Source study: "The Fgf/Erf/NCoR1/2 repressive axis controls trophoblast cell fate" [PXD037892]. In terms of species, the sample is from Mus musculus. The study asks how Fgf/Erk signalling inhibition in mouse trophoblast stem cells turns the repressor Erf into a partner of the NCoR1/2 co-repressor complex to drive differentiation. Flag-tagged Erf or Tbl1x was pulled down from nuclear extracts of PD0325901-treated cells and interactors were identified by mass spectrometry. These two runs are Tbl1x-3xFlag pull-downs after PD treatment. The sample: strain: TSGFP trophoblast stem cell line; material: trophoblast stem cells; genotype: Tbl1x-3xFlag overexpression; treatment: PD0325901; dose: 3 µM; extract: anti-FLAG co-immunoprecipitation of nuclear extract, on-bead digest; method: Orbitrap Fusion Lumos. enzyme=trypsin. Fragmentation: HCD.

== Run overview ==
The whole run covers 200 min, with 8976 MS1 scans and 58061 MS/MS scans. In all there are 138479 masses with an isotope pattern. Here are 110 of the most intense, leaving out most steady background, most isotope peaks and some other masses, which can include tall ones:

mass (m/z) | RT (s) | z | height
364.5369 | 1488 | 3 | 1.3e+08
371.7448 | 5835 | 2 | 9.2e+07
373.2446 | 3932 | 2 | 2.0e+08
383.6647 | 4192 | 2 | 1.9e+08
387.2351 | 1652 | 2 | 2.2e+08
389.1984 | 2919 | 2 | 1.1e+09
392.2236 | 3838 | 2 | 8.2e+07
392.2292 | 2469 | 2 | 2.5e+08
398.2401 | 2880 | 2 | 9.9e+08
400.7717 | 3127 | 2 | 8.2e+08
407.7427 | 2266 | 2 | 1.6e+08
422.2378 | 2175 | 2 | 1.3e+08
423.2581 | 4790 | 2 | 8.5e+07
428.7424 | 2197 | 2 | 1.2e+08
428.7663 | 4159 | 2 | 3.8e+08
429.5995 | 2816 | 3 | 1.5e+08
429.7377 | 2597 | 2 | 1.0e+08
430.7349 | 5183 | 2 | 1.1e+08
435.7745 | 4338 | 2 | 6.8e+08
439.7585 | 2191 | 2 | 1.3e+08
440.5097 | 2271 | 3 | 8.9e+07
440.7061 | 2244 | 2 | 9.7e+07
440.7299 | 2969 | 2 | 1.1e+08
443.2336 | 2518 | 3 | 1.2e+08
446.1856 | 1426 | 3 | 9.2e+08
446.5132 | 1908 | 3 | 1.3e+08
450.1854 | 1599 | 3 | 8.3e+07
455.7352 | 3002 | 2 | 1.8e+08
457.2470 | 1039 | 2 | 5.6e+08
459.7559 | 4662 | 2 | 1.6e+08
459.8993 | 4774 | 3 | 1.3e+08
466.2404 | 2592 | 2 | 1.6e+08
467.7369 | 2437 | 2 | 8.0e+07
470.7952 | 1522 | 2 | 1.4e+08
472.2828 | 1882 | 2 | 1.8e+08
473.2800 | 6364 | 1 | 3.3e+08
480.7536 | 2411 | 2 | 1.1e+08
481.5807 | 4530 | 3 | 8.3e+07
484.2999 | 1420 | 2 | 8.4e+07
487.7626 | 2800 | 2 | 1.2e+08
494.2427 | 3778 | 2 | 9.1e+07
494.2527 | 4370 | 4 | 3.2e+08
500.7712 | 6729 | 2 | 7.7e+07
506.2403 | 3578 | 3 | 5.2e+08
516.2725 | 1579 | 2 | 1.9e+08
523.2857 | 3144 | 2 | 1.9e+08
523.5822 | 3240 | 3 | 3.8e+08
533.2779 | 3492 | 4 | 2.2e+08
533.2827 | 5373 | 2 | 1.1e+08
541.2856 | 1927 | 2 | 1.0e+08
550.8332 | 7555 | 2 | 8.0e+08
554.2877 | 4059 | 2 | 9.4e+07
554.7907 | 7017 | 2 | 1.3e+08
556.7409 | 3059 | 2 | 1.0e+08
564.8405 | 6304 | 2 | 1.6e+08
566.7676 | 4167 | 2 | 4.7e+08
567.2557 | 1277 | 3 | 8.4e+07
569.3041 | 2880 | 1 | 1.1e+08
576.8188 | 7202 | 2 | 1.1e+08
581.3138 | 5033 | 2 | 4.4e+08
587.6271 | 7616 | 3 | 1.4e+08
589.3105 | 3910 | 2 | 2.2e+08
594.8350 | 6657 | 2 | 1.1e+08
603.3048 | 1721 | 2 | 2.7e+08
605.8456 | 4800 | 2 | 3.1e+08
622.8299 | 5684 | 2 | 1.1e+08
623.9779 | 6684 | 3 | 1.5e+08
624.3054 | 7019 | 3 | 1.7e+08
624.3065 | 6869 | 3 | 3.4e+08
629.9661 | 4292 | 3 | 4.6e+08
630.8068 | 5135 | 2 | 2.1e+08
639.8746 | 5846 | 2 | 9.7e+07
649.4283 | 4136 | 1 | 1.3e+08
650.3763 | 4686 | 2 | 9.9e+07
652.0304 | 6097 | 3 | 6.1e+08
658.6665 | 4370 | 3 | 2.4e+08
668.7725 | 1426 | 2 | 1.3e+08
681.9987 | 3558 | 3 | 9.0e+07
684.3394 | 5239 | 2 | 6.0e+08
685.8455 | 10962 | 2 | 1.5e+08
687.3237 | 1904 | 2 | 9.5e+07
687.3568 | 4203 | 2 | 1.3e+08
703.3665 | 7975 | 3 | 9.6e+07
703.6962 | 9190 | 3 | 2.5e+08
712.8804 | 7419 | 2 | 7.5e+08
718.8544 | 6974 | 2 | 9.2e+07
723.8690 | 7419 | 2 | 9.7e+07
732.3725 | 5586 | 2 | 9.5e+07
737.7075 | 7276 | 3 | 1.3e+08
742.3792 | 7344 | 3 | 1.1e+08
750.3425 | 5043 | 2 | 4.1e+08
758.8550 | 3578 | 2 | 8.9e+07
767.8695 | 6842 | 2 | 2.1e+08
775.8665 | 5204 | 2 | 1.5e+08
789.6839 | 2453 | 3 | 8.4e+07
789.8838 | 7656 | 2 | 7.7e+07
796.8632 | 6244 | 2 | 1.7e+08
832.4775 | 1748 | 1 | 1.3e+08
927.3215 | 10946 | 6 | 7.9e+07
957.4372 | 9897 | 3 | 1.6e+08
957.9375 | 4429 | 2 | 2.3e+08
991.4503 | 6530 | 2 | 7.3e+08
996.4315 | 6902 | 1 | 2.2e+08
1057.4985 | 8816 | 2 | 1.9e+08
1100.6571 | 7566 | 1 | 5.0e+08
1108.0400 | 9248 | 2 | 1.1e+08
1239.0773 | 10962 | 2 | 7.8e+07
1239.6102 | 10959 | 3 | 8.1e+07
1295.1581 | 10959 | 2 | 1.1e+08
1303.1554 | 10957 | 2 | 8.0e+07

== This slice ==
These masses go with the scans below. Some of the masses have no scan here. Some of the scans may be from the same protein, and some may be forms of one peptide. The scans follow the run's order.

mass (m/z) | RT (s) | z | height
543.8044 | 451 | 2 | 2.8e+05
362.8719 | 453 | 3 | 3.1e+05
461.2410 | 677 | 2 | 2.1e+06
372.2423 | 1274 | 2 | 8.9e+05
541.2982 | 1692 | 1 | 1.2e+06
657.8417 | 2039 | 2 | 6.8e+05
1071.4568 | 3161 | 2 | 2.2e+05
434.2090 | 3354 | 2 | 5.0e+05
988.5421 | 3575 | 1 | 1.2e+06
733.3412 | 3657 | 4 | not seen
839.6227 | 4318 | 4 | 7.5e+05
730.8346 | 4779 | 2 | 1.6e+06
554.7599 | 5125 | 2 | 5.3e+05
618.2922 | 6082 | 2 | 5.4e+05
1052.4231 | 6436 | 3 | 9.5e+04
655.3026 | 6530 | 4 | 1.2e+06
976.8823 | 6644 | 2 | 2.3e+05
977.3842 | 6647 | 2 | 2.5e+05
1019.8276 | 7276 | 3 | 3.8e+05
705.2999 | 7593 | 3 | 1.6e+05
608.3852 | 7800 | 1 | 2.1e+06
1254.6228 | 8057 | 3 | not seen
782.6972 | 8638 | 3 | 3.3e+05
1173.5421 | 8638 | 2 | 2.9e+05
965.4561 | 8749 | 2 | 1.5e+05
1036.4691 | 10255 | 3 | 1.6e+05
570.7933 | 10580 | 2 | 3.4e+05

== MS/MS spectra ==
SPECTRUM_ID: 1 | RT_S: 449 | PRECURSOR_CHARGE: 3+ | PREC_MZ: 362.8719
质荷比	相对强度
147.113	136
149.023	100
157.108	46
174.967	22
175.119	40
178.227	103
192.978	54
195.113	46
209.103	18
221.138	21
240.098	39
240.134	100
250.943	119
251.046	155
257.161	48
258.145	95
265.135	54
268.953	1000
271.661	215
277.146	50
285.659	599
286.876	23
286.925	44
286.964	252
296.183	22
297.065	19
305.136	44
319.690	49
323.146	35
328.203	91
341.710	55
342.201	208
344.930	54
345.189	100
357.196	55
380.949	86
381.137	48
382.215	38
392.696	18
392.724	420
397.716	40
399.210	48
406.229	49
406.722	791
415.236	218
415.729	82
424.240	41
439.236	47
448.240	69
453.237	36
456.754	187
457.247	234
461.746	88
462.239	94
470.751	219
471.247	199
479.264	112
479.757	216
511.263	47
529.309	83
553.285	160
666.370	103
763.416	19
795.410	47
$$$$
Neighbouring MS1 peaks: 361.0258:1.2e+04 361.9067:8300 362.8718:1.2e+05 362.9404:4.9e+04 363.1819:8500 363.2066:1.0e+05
Rank 1: RRQEIEQK (99%)
Protein: Pinin (Pnn, O35691)
Peak annotations: y(1)+ = 147.113, b(2)++ = 157.108, b(3)++ = 221.138, y(2)-H2O+ = 257.161, y(2)-NH3+ = 258.145, b(4)-NH3++ = 277.146, b(4)++ = 285.659, b(2)-NH3+ = 296.183, b(5)++ = 342.201, precursor-NH3+++ = 357.196, b(6)-H2O++ = 397.716, b(6)++ = 406.722, b(3)-NH3+ = 424.240, b(7)-H2O++ = 461.746, b(7)-NH3++ = 462.239, b(7)++ = 470.751, b(4)-NH3+ = 553.285, b(5)-NH3+ = 666.370, b(6)-NH3+ = 795.410

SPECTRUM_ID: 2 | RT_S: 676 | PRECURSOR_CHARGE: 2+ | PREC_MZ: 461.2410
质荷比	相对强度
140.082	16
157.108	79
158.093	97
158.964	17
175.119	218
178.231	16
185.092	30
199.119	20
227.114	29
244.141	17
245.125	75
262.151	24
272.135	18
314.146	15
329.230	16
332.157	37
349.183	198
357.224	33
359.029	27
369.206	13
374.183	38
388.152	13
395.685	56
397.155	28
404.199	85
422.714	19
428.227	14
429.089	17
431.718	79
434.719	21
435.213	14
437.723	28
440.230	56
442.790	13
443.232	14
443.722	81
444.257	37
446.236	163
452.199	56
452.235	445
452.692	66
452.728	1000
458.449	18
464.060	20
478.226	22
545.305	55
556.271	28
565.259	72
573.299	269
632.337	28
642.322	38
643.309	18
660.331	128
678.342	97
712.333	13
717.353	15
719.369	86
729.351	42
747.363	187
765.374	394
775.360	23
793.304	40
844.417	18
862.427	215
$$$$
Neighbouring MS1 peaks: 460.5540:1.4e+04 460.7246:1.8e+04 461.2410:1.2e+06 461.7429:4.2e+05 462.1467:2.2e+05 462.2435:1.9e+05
Rank 1: RSISESSR (99%)
Protein: Pinin (Pnn, O35691)
Peak annotations: y(1)-H2O+ = 157.108, y(1)-NH3+ = 158.093, y(1)+ = 175.119, b(2)-NH3+ = 227.114, b(2)+ = 244.141, y(2)-NH3+ = 245.125, y(2)+ = 262.151, a(3)+ = 329.230, y(3)-NH3+ = 332.157, y(3)+ = 349.183, b(3)+ = 357.224, b(7)++ = 374.183, b(4)+ = 444.257, precursor-H2O++ = 452.235, precursor-NH3++ = 452.728, y(4)+ = 478.226, a(5)+ = 545.305, b(5)-NH3+ = 556.271, y(5)+ = 565.259, b(5)+ = 573.299, a(6)+ = 632.337, b(6)-H2O+ = 642.322, b(6)-NH3+ = 643.309, b(6)+ = 660.331, y(6)+ = 678.342, a(7)+ = 719.369, b(7)-H2O+ = 729.351, b(7)+ = 747.363, y(7)+ = 765.374

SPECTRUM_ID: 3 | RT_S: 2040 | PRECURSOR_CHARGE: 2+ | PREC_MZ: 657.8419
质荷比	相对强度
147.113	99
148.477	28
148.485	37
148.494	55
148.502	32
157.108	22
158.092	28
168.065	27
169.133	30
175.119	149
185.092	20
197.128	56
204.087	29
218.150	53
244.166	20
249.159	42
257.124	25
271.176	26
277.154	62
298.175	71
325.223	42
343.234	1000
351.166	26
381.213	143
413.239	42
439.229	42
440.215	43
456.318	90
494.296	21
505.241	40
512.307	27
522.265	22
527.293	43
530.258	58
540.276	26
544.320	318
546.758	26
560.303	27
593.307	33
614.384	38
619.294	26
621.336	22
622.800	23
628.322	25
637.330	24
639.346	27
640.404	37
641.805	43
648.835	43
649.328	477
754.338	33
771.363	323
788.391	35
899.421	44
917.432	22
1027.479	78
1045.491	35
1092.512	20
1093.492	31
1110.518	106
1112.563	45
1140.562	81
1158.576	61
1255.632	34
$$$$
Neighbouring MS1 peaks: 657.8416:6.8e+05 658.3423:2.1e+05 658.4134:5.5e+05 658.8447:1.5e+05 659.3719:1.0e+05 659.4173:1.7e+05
Rank 1: RLQEEDQQLR (99%)
Protein: Growth factor receptor-bound protein 10 (Grb10, Q60760)
Peak annotations: y(1)-H2O+ = 157.108, y(1)-NH3+ = 158.092, y(1)+ = 175.119, y(2)-NH3+ = 271.176, b(8)-H2O++ = 505.241, b(4)+ = 527.293, y(4)+ = 544.320, precursor-H2O++ = 648.835, precursor-NH3++ = 649.328, b(6)-NH3+ = 754.338, b(6)+ = 771.363, y(6)+ = 788.391, b(7)+ = 899.421, y(7)+ = 917.432, b(8)+ = 1027.479, y(8)+ = 1045.491, a(9)+ = 1112.563, b(9)+ = 1140.562, y(9)+ = 1158.576

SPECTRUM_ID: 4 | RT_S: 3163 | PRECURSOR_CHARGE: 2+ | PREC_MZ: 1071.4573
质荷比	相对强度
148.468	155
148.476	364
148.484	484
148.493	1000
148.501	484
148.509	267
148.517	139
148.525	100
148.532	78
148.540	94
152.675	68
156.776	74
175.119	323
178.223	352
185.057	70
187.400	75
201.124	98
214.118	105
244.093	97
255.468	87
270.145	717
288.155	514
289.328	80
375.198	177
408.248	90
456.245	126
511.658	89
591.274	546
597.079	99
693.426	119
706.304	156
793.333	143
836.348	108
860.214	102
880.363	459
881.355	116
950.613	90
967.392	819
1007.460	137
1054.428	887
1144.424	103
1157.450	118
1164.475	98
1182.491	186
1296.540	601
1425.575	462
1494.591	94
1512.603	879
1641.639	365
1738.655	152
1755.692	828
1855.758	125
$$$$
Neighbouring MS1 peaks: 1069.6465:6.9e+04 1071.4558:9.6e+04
Rank 1: SSLVNESENQSSSSDSEAER (99%)
Protein: Transcription factor 7-like 1 (Tcf7l1, Q9Z1J1)
Peak annotations: y(1)+ = 175.119, internal SL = 201.124, internal VN = 214.118, internal NE = 244.093, b(3)-H2O+ = 270.145, b(3)+ = 288.155, y(3)+ = 375.198, internal LVNE = 456.245, y(5)+ = 591.274, y(6)+ = 706.304, y(7)+ = 793.333, y(8)+ = 880.363, y(9)+ = 967.392, y(10)+ = 1054.428, y(11)-H2O+ = 1164.475, y(11)+ = 1182.491, y(12)+ = 1296.540, y(13)+ = 1425.575, y(14)-H2O+ = 1494.591, y(14)+ = 1512.603, y(15)+ = 1641.639, y(16)-NH3+ = 1738.655, y(16)+ = 1755.692

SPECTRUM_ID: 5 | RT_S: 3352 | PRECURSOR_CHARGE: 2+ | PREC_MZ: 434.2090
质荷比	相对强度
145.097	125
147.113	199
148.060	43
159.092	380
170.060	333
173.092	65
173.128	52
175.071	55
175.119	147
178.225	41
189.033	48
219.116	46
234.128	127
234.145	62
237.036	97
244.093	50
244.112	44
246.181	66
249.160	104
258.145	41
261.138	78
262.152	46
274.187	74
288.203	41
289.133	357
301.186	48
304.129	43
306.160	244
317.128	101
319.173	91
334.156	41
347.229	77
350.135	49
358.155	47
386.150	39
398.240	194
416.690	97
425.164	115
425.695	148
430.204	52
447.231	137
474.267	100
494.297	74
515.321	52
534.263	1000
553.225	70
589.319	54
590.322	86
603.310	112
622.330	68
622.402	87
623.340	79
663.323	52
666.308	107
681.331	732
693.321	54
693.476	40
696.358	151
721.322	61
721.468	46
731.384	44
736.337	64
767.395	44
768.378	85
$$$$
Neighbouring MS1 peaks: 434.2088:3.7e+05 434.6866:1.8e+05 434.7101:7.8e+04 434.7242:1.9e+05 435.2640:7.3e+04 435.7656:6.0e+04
Rank 1: WFSQGSR (99%)
Protein: Pancreatic alpha-amylase 2a5 (Amy2a5, P00688) (or a close relative)
Peak annotations: W immonium = 159.092, y(1)+ = 175.119, y(2)+ = 262.152, a(2)+ = 306.160, y(3)+ = 319.173, b(2)+ = 334.156, precursor-NH3++ = 425.695, y(4)-NH3+ = 430.204, y(4)+ = 447.231, y(5)+ = 534.263, y(6)-H2O+ = 663.323, y(6)+ = 681.331

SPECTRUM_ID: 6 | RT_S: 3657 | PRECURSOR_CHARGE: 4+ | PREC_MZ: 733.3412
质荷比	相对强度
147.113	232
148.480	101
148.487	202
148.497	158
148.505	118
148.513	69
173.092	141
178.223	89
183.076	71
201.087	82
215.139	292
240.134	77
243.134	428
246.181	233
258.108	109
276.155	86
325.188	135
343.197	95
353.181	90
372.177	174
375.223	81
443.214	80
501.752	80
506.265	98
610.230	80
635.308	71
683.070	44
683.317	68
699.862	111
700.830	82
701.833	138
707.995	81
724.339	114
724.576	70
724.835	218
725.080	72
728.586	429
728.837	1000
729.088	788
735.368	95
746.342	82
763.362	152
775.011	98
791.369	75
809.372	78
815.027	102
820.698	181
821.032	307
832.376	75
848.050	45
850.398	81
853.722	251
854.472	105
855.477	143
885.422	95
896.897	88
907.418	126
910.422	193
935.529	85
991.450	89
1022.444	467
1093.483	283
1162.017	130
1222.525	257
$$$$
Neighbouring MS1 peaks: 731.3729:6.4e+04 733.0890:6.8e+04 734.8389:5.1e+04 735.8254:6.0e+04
Rank 1: EAGIVHSDAEKEQEEEEQKQEMEVK with an M+1 precursor (99%)
Protein: Pinin (Pnn, O35691)
Peak annotations: y(1)+ = 147.113, a(2)+ = 173.092, b(2)-H2O+ = 183.076, b(2)+ = 201.087, y(2)+ = 246.181, b(3)+ = 258.108, b(4)-H2O+ = 353.181, y(3)+ = 375.223, y(8)-NH3++ = 501.752, y(4)+ = 506.265, y(5)+ = 635.308, y(23)++++ = 683.070, y(23)++++ isotope = 683.317, y(24)++++ = 700.830, precursor-H2O++++ = 728.586, precursor-NH3++++ = 728.837, precursor-NH3++++ isotope = 729.088, y(6)-NH3+ = 746.342, y(6)+ = 763.362, y(19)+++ = 775.011, b(8)-H2O+ = 791.369, b(8)+ = 809.372, y(20)+++ = 820.698, y(20)+++ isotope = 821.032, y(13)++ = 832.376, y(21)+++ = 853.722, y(14)++ = 896.897, y(23)+++ = 910.422, b(10)-H2O+ = 991.450, y(19)++ = 1162.017

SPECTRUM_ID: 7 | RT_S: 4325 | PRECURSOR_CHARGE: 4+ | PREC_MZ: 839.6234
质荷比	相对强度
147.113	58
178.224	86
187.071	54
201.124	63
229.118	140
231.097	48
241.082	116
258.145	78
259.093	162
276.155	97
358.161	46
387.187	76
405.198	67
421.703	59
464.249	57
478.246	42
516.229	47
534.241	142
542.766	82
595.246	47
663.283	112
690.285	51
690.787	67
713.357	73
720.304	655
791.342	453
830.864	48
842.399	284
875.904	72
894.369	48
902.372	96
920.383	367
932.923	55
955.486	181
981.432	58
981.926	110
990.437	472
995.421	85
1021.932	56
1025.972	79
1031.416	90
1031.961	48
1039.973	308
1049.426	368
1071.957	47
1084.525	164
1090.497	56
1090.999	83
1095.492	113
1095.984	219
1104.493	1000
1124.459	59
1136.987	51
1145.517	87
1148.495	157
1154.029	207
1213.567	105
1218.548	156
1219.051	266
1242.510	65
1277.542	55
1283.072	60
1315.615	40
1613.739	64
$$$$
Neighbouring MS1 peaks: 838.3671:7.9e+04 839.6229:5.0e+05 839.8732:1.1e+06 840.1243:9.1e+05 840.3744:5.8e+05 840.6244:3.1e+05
Rank 1: VAQREEELEETGNQHNDVEVEEAGEEEEK (99%)
Protein: Pinin (Pnn, O35691)
Peak annotations: y(1)+ = 147.113, internal GE = 187.071, internal VE-CO = 201.124, internal VE = 229.118, internal ET = 231.097, internal EE-H2O = 241.082, y(2)-H2O+ = 258.145, internal EE = 259.093, y(2)+ = 276.155, internal EVE = 358.161, y(3)-H2O+ = 387.187, y(3)+ = 405.198, b(7)++ = 421.703, b(8)++ = 478.246, y(4)-H2O+ = 516.229, y(4)+ = 534.241, b(9)++ = 542.766, y(5)+ = 663.283, b(6)+ = 713.357, y(6)+ = 720.304, y(7)+ = 791.342, b(7)+ = 842.399, b(15)++ = 875.904, y(8)-H2O+ = 902.372, y(8)+ = 920.383, b(16)++ = 932.923, b(8)+ = 955.486, b(17)-H2O++ = 981.432, b(17)-NH3++ = 981.926, b(17)++ = 990.437, y(9)-H2O+ = 1031.416, b(18)++ = 1039.973, y(9)+ = 1049.426, y(19)++ = 1071.957, b(9)+ = 1084.525, b(19)-H2O++ = 1095.492, b(19)-NH3++ = 1095.984, b(19)++ = 1104.493, b(20)-NH3++ = 1145.517, y(10)+ = 1148.495, b(20)++ = 1154.029, b(10)+ = 1213.567, b(21)++ = 1218.548, b(21)++ isotope = 1219.051, y(11)+ = 1277.542, b(22)++ = 1283.072, b(14)+ = 1613.739

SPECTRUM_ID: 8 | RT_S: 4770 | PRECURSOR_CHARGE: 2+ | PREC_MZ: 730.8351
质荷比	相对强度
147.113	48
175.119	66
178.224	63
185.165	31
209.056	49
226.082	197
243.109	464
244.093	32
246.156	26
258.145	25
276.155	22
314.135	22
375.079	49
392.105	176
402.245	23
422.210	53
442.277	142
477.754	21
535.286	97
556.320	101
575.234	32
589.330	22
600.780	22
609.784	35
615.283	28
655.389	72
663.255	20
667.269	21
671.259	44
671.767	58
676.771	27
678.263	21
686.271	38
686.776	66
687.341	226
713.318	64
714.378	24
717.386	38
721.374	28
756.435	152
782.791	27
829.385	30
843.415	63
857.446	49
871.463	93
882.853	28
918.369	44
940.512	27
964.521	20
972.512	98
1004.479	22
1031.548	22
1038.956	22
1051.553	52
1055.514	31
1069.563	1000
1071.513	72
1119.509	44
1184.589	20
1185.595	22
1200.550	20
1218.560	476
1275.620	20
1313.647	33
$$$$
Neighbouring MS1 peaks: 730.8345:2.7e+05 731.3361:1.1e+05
Rank 1: NQC[+45.9877]PTDTVNPVAR (99%)
Protein: Growth factor receptor-bound protein 10 (Grb10, Q60760)
Peak annotations: y(1)+ = 175.119, b(2)-NH3+ = 226.082, b(2)+ = 243.109, y(2)+ = 246.156, internal PTD = 314.135, b(3)-NH3+ = 375.079, b(3)+ = 392.105, y(4)+ = 442.277, y(9)-H2O++ = 477.754, y(10)++ = 535.286, y(5)+ = 556.320, y(11)-H2O++ = 600.780, y(11)++ = 609.784, y(6)+ = 655.389, y(7)+ = 756.435, y(8)+ = 871.463, y(9)+ = 972.512, y(10)-H2O+ = 1051.553, y(10)+ = 1069.563, y(11)-H2O+ = 1200.550, y(11)+ = 1218.560
Probably co-isolated: VRPSEEMIELEK, 2+, precursor 730.38. Ions: y(1)+ = 147.113, y(2)+ = 276.155, b(7)+ = 829.385, b(9)+ = 1071.513, b(10)+ = 1184.589, b(11)+ = 1313.647

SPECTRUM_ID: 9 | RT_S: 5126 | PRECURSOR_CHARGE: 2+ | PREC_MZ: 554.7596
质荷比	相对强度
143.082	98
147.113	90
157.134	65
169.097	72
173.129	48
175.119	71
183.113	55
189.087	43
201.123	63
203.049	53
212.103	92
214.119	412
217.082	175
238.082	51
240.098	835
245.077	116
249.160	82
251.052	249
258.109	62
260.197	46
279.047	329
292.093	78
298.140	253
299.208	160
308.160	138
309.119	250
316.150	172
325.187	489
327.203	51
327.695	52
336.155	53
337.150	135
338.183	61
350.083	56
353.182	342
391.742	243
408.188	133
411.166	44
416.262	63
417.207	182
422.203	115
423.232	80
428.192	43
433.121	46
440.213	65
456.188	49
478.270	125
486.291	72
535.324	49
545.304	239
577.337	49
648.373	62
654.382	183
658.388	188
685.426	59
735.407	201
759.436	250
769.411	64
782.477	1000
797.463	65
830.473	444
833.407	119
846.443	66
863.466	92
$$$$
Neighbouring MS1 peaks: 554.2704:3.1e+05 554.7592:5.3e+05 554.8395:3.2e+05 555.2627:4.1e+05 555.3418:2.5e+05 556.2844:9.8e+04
Rank 1: C[+45.9877]EATIEQLR (99%)
Protein: Zinc finger CCHC domain-containing protein 8 (Zcchc8, Q9CYA6)
Peak annotations: y(1)+ = 175.119, a(2)+ = 251.052, b(2)+ = 279.047, b(3)+ = 350.083, y(3)+ = 416.262, b(4)-H2O+ = 433.121, y(4)+ = 545.304, y(5)+ = 658.388, y(6)+ = 759.436, y(7)+ = 830.473

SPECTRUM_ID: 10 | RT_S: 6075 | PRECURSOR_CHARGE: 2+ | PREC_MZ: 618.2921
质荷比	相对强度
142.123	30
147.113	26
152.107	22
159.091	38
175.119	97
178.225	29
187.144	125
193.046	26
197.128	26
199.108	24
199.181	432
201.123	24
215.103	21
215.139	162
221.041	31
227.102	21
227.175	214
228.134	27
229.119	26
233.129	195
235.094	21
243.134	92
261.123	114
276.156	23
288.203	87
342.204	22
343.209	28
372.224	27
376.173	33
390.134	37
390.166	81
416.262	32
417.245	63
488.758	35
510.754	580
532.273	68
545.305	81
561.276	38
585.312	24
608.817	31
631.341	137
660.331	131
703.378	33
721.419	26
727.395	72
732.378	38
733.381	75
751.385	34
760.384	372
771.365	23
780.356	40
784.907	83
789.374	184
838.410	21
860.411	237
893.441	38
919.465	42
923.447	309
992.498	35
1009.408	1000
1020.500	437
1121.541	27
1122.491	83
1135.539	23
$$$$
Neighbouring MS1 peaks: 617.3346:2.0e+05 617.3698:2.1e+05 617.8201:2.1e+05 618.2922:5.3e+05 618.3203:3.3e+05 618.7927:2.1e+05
Rank 1: LLC[+45.9877]AEDEQIR (99%)
Protein: Growth factor receptor-bound protein 10 (Grb10, Q60760)
Peak annotations: y(1)+ = 175.119, a(2)+ = 199.181, b(2)+ = 227.175, y(2)+ = 288.203, b(3)+ = 376.173, y(3)+ = 416.262, y(4)+ = 545.305, y(5)+ = 660.331, y(6)-H2O+ = 771.365, y(6)+ = 789.374, y(7)+ = 860.411, y(8)+ = 1009.408, y(9)+ = 1122.491
Probably co-isolated: LTPYEVDELR, 2+, precursor 617.82. Ions: b(2)+ = 215.139, y(3)+ = 417.245, y(4)+ = 532.273, y(5)+ = 631.341, y(6)+ = 760.384, y(7)+ = 923.447, y(8)+ = 1020.500, y(9)+ = 1121.541

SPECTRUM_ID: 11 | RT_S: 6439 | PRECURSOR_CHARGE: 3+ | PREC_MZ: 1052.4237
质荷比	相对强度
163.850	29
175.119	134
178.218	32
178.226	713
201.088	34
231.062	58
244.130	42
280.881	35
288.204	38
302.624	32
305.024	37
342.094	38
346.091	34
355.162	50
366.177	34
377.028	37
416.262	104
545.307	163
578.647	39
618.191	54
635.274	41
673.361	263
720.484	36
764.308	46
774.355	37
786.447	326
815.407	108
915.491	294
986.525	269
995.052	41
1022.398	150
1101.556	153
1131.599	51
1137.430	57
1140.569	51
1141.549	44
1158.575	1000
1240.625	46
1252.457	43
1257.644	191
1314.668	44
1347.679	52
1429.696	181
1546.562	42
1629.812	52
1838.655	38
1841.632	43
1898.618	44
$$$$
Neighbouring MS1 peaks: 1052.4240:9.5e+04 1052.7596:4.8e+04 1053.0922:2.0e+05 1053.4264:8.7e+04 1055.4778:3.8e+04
Rank 1: FKDDEEEEDDDDDEN[+0.9840]GVGDAELQEQLR (98%)
Protein: Zinc finger CCHC domain-containing protein 8 (Zcchc8, Q9CYA6)
Peak annotations: y(1)+ = 175.119, internal AE = 201.088, internal DD = 231.062, internal KD = 244.130, y(2)+ = 288.204, internal DDD = 346.091, y(3)+ = 416.262, y(4)+ = 545.307, b(5)+ = 635.274, y(5)+ = 673.361, b(6)+ = 764.308, y(6)+ = 786.447, y(7)+ = 915.491, y(8)+ = 986.525, b(8)+ = 1022.398, y(9)+ = 1101.556, b(9)+ = 1137.430, y(10)-H2O+ = 1140.569, y(10)-NH3+ = 1141.549, y(10)+ = 1158.575, y(11)-NH3+ = 1240.625, b(10)+ = 1252.457, y(11)+ = 1257.644, y(12)+ = 1314.668, y(13)+ = 1429.696, b(15)+ = 1841.632, b(16)+ = 1898.618

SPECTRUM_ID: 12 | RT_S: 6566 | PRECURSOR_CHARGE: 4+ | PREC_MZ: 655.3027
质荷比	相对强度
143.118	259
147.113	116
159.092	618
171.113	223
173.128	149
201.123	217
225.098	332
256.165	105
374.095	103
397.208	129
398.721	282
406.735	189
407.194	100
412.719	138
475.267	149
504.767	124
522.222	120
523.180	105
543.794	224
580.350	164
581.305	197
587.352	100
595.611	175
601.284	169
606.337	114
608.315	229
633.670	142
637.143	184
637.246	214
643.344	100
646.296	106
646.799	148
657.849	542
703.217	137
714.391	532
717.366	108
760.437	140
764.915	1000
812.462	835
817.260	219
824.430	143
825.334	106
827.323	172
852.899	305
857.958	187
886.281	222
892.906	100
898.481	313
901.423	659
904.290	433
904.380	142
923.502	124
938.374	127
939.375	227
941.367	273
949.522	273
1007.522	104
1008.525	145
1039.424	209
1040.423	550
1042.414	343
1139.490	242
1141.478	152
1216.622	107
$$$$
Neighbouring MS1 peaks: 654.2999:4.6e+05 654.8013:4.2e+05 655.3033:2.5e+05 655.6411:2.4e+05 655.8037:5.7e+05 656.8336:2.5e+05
Rank 1: SHC[+45.9877]VDDNSWTLVEHHPQLGLER (99%)
Protein: Growth factor receptor-bound protein 10 (Grb10, Q60760)
Peak annotations: internal LG-CO = 143.118, W immonium = 159.092, internal LG = 171.113, b(2)+ = 225.098, b(3)+ = 374.095, y(7)++ = 406.735, y(8)++ = 475.267, y(9)++ = 543.794, y(5)+ = 587.352, y(10)++ = 608.315, y(11)++ = 657.849, b(6)+ = 703.217, y(12)++ = 714.391, y(13)++ = 764.915, y(7)+ = 812.462, b(7)+ = 817.260, y(14)++ = 857.958, b(8)-H2O+ = 886.281, b(8)+ = 904.290, y(8)+ = 949.522

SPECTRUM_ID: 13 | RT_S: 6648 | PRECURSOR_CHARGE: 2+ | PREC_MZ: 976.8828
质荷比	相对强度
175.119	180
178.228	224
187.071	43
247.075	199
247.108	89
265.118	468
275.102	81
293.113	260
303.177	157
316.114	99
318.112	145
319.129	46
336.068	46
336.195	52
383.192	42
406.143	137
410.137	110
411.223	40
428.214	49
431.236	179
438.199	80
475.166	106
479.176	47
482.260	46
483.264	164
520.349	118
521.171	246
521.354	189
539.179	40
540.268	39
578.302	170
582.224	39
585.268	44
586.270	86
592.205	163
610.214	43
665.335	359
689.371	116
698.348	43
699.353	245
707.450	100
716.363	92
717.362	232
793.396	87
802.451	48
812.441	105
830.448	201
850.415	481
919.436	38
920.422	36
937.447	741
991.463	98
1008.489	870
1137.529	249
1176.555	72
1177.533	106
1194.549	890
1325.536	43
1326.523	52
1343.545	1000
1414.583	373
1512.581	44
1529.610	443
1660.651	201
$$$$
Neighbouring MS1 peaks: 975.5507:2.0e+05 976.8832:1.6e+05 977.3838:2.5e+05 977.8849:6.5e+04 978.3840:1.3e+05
Rank 1: EYMDAC[+45.9877]GEASGQSFQQR (99%)
Protein: Zinc finger CCHC domain-containing protein 8 (Zcchc8, Q9CYA6)
Peak annotations: y(1)+ = 175.119, internal DA = 187.071, internal MD = 247.075, a(2)+ = 265.118, b(2)-H2O+ = 275.102, b(2)+ = 293.113, y(2)+ = 303.177, internal MDA = 318.112, internal DAC[+45.9877] = 336.068, b(3)-H2O+ = 406.143, internal YMD = 410.137, y(3)+ = 431.236, b(4)-H2O+ = 521.171, b(4)+ = 539.179, y(4)+ = 578.302, a(5)+ = 582.224, b(5)-H2O+ = 592.205, b(5)+ = 610.214, y(5)+ = 665.335, y(6)+ = 793.396, y(7)+ = 850.415, y(8)-H2O+ = 919.436, y(8)-NH3+ = 920.422, y(8)+ = 937.447, y(9)-NH3+ = 991.463, y(9)+ = 1008.489, y(10)+ = 1137.529, y(11)-NH3+ = 1177.533, y(11)+ = 1194.549, y(12)-H2O+ = 1325.536, y(12)-NH3+ = 1326.523, y(12)+ = 1343.545, y(13)+ = 1414.583, y(14)-NH3+ = 1512.581, y(14)+ = 1529.610, y(15)+ = 1660.651

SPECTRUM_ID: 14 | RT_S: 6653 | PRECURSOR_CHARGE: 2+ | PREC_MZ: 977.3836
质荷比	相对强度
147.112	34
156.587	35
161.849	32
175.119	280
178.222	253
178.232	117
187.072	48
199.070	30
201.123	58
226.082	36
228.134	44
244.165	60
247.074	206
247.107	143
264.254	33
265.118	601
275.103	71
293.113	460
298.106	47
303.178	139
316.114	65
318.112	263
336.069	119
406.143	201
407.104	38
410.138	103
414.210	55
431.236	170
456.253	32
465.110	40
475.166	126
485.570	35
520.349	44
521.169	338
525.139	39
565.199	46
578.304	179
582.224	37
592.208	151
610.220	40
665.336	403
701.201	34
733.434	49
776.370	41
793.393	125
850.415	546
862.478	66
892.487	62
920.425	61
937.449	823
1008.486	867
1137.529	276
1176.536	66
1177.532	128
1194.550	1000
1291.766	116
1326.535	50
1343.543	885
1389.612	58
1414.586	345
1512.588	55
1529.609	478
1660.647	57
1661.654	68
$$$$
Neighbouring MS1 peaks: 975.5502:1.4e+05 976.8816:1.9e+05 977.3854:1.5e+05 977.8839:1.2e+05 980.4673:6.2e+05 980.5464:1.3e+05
Rank 1: EYMDAC[+45.9877]GEASGQSFQQR with an M+1 precursor (99%)
Protein: Zinc finger CCHC domain-containing protein 8 (Zcchc8, Q9CYA6)
Peak annotations: y(1)+ = 175.119, internal DA = 187.072, internal MD = 247.074, a(2)+ = 265.118, b(2)-H2O+ = 275.103, b(2)+ = 293.113, y(2)+ = 303.178, internal MDA = 318.112, internal DAC[+45.9877] = 336.069, b(3)-H2O+ = 406.143, internal AC[+45.9877]GE = 407.104, internal YMD = 410.138, y(3)-NH3+ = 414.210, y(3)+ = 431.236, b(4)-H2O+ = 521.169, y(4)+ = 578.304, a(5)+ = 582.224, b(5)-H2O+ = 592.208, b(5)+ = 610.220, y(5)+ = 665.336, y(6)-NH3+ = 776.370, y(6)+ = 793.393, y(7)+ = 850.415, y(8)-NH3+ = 920.425, y(8)+ = 937.449, y(9)+ = 1008.486, y(10)+ = 1137.529, y(11)-H2O+ = 1176.536, y(11)-NH3+ = 1177.532, y(11)+ = 1194.550, y(12)+ = 1343.543, y(13)+ = 1414.586, y(14)-NH3+ = 1512.588, y(14)+ = 1529.609, y(15)+ = 1660.647, y(15)+ isotope = 1661.654

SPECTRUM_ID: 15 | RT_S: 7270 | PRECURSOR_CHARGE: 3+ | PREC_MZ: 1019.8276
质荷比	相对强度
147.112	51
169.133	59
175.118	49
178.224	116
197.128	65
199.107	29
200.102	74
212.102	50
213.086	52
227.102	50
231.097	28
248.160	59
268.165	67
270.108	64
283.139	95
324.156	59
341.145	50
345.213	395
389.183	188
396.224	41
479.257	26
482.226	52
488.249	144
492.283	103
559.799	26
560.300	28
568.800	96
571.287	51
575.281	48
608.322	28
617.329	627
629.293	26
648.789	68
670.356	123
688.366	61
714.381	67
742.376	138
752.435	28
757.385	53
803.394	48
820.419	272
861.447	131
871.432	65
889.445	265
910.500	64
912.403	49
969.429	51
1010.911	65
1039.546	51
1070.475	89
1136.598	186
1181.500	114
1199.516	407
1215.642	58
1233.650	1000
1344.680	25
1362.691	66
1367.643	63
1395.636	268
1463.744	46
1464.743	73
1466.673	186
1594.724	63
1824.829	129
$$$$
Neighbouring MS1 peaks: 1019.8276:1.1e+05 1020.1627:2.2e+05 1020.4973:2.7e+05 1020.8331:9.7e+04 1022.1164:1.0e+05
Rank 1: GTETSQVEHTEPVAQTEPPEGTFLFPTK (99%)
Protein: DNA-directed RNA polymerase I subunit RPA34 (Polr1g, Q76KJ5)
Peak annotations: y(1)+ = 147.112, internal PV-CO = 169.133, internal PV = 197.128, internal PT = 199.107, internal AQ = 200.102, internal TE-H2O = 213.086, internal EP = 227.102, internal TE = 231.097, y(2)+ = 248.160, internal PVA = 268.165, b(3)-H2O+ = 270.108, internal EPP = 324.156, y(3)+ = 345.213, internal PVAQ = 396.224, internal PPEGT = 482.226, y(4)+ = 492.283, y(10)-H2O++ = 559.799, y(10)-H2O++ isotope = 560.300, y(10)++ = 568.800, y(11)-H2O++ = 608.322, y(11)++ = 617.329, internal PPEGTF = 629.293, b(12)++ = 648.789, y(6)+ = 752.435, y(8)+ = 910.500, b(9)+ = 969.429, y(9)+ = 1039.546, b(10)+ = 1070.475, y(10)+ = 1136.598, b(11)-H2O+ = 1181.500, b(11)+ = 1199.516, y(11)-H2O+ = 1215.642, y(11)+ = 1233.650, y(12)-H2O+ = 1344.680, y(12)+ = 1362.691, a(13)+ = 1367.643, b(13)+ = 1395.636, y(13)+ = 1463.744, y(13)+ isotope = 1464.743, b(14)+ = 1466.673, b(15)+ = 1594.724, b(17)+ = 1824.829

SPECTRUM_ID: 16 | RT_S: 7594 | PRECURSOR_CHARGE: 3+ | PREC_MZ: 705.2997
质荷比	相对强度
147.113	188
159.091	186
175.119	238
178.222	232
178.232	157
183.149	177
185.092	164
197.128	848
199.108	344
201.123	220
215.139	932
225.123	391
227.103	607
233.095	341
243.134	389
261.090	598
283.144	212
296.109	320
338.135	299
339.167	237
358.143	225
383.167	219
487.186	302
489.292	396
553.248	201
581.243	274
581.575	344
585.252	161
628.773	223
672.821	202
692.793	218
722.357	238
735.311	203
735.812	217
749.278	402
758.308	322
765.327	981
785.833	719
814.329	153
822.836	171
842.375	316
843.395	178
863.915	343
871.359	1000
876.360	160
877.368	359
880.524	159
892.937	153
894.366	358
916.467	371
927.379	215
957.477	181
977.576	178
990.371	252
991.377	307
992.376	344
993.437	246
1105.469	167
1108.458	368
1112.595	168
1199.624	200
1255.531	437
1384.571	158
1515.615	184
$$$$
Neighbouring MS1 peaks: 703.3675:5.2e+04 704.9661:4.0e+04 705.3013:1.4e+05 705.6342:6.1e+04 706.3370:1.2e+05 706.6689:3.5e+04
Rank 1: ELEPEMEFDVEPDKEC[+45.9877]K with an M+1 precursor (99%)
Protein: Pinin (Pnn, O35691)
Peak annotations: y(1)+ = 147.113, a(2)+ = 215.139, b(2)-H2O+ = 225.123, b(2)+ = 243.134, y(2)+ = 296.109, internal PEM = 358.143, y(6)++ = 383.167, internal EPEM = 487.186, y(4)+ = 553.248, y(14)+++ = 581.243, y(14)+++ isotope = 581.575, y(11)++ = 692.793, internal PEMEFD = 749.278, y(12)++ = 758.308, y(6)+ = 765.327, y(13)++ = 822.836, y(14)++ = 871.359, y(7)-H2O+ = 876.360, y(7)-H2O+ isotope = 877.368, y(7)+ = 894.366, y(8)+ = 993.437, y(9)+ = 1108.458, y(10)+ = 1255.531, y(11)+ = 1384.571, y(12)+ = 1515.615

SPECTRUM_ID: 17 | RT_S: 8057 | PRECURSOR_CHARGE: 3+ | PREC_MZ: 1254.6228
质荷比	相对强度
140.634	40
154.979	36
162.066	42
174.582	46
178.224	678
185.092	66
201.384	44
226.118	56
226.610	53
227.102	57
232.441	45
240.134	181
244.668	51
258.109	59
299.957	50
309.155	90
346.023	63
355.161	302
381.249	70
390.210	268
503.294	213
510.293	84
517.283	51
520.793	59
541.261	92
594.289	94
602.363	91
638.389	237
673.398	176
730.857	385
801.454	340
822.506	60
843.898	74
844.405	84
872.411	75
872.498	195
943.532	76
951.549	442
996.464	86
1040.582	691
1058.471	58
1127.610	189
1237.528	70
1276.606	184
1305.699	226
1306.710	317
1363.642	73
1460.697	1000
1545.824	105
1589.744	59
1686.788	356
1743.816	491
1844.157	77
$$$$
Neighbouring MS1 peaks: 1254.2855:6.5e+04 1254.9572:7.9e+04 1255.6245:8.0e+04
Rank 1: ALEKPVLAEPQEPAASVDTAGPEPSC[+45.9877]SPAAGAAVLSQR with an M+1 precursor (99%)
Protein: Zinc finger CCHC domain-containing protein 8 (Zcchc8, Q9CYA6)
Peak annotations: internal PS = 185.092, internal PQ = 226.118, internal EP = 227.102, internal PAA = 240.134, internal QE = 258.109, internal EPQ = 355.161, internal PVLA = 381.249, y(3)+ = 390.210, y(4)+ = 503.294, internal PVLAE = 510.293, y(11)++ = 520.793, internal PAASVD = 541.261, internal PQEPAA = 594.289, y(5)+ = 602.363, b(6)+ = 638.389, y(6)+ = 673.398, y(15)++ = 730.857, y(8)+ = 801.454, b(8)+ = 822.506, y(17)++ = 843.898, y(17)++ isotope = 844.405, y(18)++ = 872.411, y(9)+ = 872.498, y(10)+ = 943.532, b(9)+ = 951.549, y(11)+ = 1040.582, y(12)+ = 1127.610, y(13)+ = 1276.606, b(12)+ = 1305.699, b(12)+ isotope = 1306.710, y(14)+ = 1363.642, y(15)+ = 1460.697, y(16)+ = 1589.744, y(17)+ = 1686.788, y(18)+ = 1743.816

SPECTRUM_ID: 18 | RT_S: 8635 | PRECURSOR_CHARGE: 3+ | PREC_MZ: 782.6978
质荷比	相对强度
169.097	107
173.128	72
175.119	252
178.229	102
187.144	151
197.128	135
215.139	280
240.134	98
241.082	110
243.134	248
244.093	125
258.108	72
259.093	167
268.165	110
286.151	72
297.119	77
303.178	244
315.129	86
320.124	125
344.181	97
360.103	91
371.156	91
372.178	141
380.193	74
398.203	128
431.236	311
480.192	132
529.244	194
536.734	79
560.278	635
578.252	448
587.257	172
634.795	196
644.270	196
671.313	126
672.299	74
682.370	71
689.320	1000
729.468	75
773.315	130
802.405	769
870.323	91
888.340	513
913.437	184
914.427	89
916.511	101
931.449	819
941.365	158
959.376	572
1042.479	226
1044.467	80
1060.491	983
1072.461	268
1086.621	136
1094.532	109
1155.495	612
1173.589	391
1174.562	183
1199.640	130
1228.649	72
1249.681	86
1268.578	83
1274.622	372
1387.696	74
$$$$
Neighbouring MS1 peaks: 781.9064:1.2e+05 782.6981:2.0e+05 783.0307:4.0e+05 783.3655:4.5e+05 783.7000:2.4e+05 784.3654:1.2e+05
Rank 1: PAASAMDEDALTLEELEEQQR (99%)
Protein: Zinc finger CCHC domain-containing protein 8 (Zcchc8, Q9CYA6)
Peak annotations: b(2)+ = 169.097, y(1)+ = 175.119, internal LT-CO = 187.144, internal LT-H2O = 197.128, internal LT = 215.139, b(3)+ = 240.134, internal EE-H2O = 241.082, internal LE = 243.134, internal EQ = 258.108, internal EE = 259.093, y(2)-NH3+ = 286.151, y(2)+ = 303.178, internal TLE = 344.181, internal DED = 360.103, internal LEE = 372.178, b(5)-H2O+ = 380.193, b(5)+ = 398.203, y(3)+ = 431.236, b(6)+ = 529.244, y(4)+ = 560.278, b(7)+ = 644.270, y(5)-H2O+ = 671.313, y(5)-NH3+ = 672.299, y(5)+ = 689.320, b(8)+ = 773.315, y(6)+ = 802.405, b(9)-H2O+ = 870.323, b(9)+ = 888.340, y(7)-H2O+ = 913.437, y(7)-NH3+ = 914.427, y(7)+ = 931.449, b(10)-H2O+ = 941.365, b(10)+ = 959.376, y(8)-H2O+ = 1042.479, a(11)+ = 1044.467, y(8)+ = 1060.491, b(11)+ = 1072.461, b(12)-H2O+ = 1155.495, b(13)-H2O+ = 1268.578, y(10)+ = 1274.622, y(11)+ = 1387.696

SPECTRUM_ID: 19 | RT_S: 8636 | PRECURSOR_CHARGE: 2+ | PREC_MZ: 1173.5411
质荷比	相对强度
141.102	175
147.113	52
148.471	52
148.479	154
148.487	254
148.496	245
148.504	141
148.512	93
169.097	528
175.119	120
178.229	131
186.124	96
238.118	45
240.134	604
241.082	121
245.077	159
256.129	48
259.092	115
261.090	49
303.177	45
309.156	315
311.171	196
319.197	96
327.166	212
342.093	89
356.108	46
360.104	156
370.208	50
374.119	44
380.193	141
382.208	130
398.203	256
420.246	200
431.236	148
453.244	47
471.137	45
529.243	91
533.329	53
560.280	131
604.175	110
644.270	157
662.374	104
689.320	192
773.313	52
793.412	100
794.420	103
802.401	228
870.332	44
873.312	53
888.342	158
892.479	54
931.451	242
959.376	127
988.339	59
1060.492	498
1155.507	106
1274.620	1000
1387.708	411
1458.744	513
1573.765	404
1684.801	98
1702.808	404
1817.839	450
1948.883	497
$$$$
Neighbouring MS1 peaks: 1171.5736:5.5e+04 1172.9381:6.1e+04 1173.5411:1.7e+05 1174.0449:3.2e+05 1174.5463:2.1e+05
Same neutral mass as scan 18, at another charge and at about the same time. The peaks in common include scan 18's y(3)+, y(4)+, y(5)+, y(6)+, y(7)+, y(8)+, y(10)+ and y(11)+.
Rank 1: PAASAMDEDALTLEELEEQQR (99%)
Protein: Zinc finger CCHC domain-containing protein 8 (Zcchc8, Q9CYA6)
Peak annotations: a(2)+ = 141.102, b(2)+ = 169.097, y(1)+ = 175.119, b(3)+ = 240.134, internal EE-H2O = 241.082, internal DE = 245.077, internal EE = 259.092, y(2)+ = 303.177, b(4)-H2O+ = 309.156, b(4)+ = 327.166, internal DED-H2O = 342.093, internal DED = 360.104, a(5)+ = 370.208, b(5)-H2O+ = 380.193, b(5)+ = 398.203, y(3)+ = 431.236, b(6)+ = 529.243, y(4)+ = 560.280, b(7)+ = 644.270, y(5)+ = 689.320, b(8)+ = 773.313, y(6)+ = 802.401, b(9)-H2O+ = 870.332, b(9)+ = 888.342, y(7)+ = 931.451, b(10)+ = 959.376, y(8)+ = 1060.492, b(12)-H2O+ = 1155.507, y(10)+ = 1274.620, y(11)+ = 1387.708, y(12)+ = 1458.744, y(13)+ = 1573.765, y(14)-H2O+ = 1684.801, y(14)+ = 1702.808, y(15)+ = 1817.839, y(16)+ = 1948.883

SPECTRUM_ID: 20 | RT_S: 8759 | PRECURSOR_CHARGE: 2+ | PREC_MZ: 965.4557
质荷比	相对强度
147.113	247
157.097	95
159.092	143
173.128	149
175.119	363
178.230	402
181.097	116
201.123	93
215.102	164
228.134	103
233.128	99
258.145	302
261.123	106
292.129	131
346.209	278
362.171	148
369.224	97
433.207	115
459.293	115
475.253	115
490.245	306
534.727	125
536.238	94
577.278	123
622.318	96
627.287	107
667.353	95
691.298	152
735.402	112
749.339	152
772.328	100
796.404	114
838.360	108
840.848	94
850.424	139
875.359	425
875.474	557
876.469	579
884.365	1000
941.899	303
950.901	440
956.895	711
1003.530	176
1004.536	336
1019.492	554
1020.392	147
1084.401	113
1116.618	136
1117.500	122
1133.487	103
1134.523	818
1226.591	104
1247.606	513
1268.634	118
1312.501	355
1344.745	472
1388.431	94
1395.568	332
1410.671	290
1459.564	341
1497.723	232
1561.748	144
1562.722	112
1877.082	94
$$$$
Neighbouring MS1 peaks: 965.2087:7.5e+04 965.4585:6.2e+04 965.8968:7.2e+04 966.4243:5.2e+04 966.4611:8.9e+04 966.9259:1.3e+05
Rank 1: DVFASYLN[+0.9840]SNIQSPSMR (98%)
Protein: Zinc finger CCHC domain-containing protein 8 (Zcchc8, Q9CYA6)
Peak annotations: y(1)+ = 175.119, b(2)+ = 215.102, b(3)+ = 362.171, b(4)+ = 433.207, y(4)+ = 490.245, y(5)+ = 577.278, y(9)+ = 1019.492, y(10)-NH3+ = 1117.500, y(10)+ = 1134.523, y(11)+ = 1247.606, y(12)+ = 1410.671

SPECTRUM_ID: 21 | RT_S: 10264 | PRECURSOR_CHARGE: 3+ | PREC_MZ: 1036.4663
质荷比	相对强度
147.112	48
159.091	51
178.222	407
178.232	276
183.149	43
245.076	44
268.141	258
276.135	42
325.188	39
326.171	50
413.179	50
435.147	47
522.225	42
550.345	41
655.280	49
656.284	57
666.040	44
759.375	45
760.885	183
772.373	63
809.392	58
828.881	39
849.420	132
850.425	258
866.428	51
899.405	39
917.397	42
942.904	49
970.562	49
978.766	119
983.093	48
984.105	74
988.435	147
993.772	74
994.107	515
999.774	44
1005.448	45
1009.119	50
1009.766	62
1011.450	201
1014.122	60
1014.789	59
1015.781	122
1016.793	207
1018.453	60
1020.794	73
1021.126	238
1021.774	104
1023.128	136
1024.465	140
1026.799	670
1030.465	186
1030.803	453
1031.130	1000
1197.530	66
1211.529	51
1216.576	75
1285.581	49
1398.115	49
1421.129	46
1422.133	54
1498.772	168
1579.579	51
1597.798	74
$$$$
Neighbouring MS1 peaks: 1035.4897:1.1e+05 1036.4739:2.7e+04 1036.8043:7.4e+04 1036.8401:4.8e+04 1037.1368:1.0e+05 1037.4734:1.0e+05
Rank 1: no peptide assigned

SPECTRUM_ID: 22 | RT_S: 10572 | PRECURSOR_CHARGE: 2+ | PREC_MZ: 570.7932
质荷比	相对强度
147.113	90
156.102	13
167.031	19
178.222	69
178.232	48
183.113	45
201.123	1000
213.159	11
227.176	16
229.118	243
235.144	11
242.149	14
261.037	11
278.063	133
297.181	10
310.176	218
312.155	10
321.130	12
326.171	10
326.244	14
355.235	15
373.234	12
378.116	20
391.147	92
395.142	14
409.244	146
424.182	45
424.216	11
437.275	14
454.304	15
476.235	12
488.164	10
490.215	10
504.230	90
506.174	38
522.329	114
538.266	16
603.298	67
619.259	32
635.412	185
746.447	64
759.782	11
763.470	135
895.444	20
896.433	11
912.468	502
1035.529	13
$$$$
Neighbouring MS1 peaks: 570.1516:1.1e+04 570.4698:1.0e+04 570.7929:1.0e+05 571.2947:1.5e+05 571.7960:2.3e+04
Rank 1: DLC[+45.9877]QLLVYK (99%)
Protein: Growth factor receptor-bound protein 10 (Grb10, Q60760)
Peak annotations: y(1)+ = 147.113, a(2)+ = 201.123, internal LV = 213.159, internal LL = 227.176, b(2)+ = 229.118, internal QL = 242.149, internal C[+45.9877]Q = 278.063, y(2)+ = 310.176, internal LLV = 326.244, internal QLL = 355.235, b(3)+ = 378.116, internal LC[+45.9877]Q = 391.147, y(3)+ = 409.244, internal QLLV = 454.304, b(4)-H2O+ = 488.164, internal LC[+45.9877]QL = 504.230, b(4)+ = 506.174, y(4)+ = 522.329, b(5)+ = 619.259, y(5)+ = 635.412, y(6)-NH3+ = 746.447, y(6)+ = 763.470, y(7)-NH3+ = 895.444, y(7)+ = 912.468

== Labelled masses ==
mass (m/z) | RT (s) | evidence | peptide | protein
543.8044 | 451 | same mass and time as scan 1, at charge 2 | RRQEIEQK | Pnn
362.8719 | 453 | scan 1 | RRQEIEQK | Pnn
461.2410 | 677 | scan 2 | RSISESSR | Pnn
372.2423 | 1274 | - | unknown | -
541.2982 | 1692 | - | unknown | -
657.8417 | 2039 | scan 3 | RLQEEDQQLR | Grb10
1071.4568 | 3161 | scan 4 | SSLVNESENQSSSSDSEAER | Tcf7l1
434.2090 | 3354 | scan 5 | WFSQGSR | Amy2a5 (or a close relative)
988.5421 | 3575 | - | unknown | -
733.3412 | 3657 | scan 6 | EAGIVHSDAEKEQEEEEQKQEMEVK with an M+1 precursor | Pnn
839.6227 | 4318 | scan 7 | VAQREEELEETGNQHNDVEVEEAGEEEEK | Pnn
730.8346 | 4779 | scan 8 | NQC[+45.9877]PTDTVNPVAR | Grb10
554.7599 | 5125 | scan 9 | C[+45.9877]EATIEQLR | Zcchc8
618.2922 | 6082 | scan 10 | LLC[+45.9877]AEDEQIR | Grb10
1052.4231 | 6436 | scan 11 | FKDDEEEEDDDDDEN[+0.9840]GVGDAELQEQLR | Zcchc8
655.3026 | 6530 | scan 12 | SHC[+45.9877]VDDNSWTLVEHHPQLGLER | Grb10
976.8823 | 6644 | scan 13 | EYMDAC[+45.9877]GEASGQSFQQR | Zcchc8
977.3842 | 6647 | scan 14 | EYMDAC[+45.9877]GEASGQSFQQR with an M+1 precursor | Zcchc8
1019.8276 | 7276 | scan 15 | GTETSQVEHTEPVAQTEPPEGTFLFPTK | Polr1g
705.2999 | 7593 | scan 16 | ELEPEMEFDVEPDKEC[+45.9877]K with an M+1 precursor | Pnn
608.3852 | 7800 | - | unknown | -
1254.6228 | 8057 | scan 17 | ALEKPVLAEPQEPAASVDTAGPEPSC[+45.9877]SPAAGAAVLSQR with an M+1 precursor | Zcchc8
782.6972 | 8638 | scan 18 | PAASAMDEDALTLEELEEQQR | Zcchc8
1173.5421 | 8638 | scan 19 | PAASAMDEDALTLEELEEQQR | Zcchc8
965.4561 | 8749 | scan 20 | DVFASYLN[+0.9840]SNIQSPSMR | Zcchc8
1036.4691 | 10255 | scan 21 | unknown | -
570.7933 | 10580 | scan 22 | DLC[+45.9877]QLLVYK | Grb10

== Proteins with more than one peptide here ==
- Scans 1, 2, 6, 7 and 16: 5 peptides of Pinin (Pnn, O35691). These scans cover residues 168-175, 311-364, 423-439 and 697-704 of its 725 residues.
- Scans 3, 8, 10, 12 and 22: 5 peptides of Growth factor receptor-bound protein 10 (Grb10, Q60760). These scans cover residues 66-75, 171-183, 220-250 and 406-415 of its 621 residues.
- Scans 9, 11, 13, 14, 17, 18, 19 and 20: 6 peptides of Zinc finger CCHC domain-containing protein 8 (Zcchc8, Q9CYA6). These scans cover residues 31-57, 59-67, 260-276, 399-415, 508-528 and 575-612 of its 709 residues.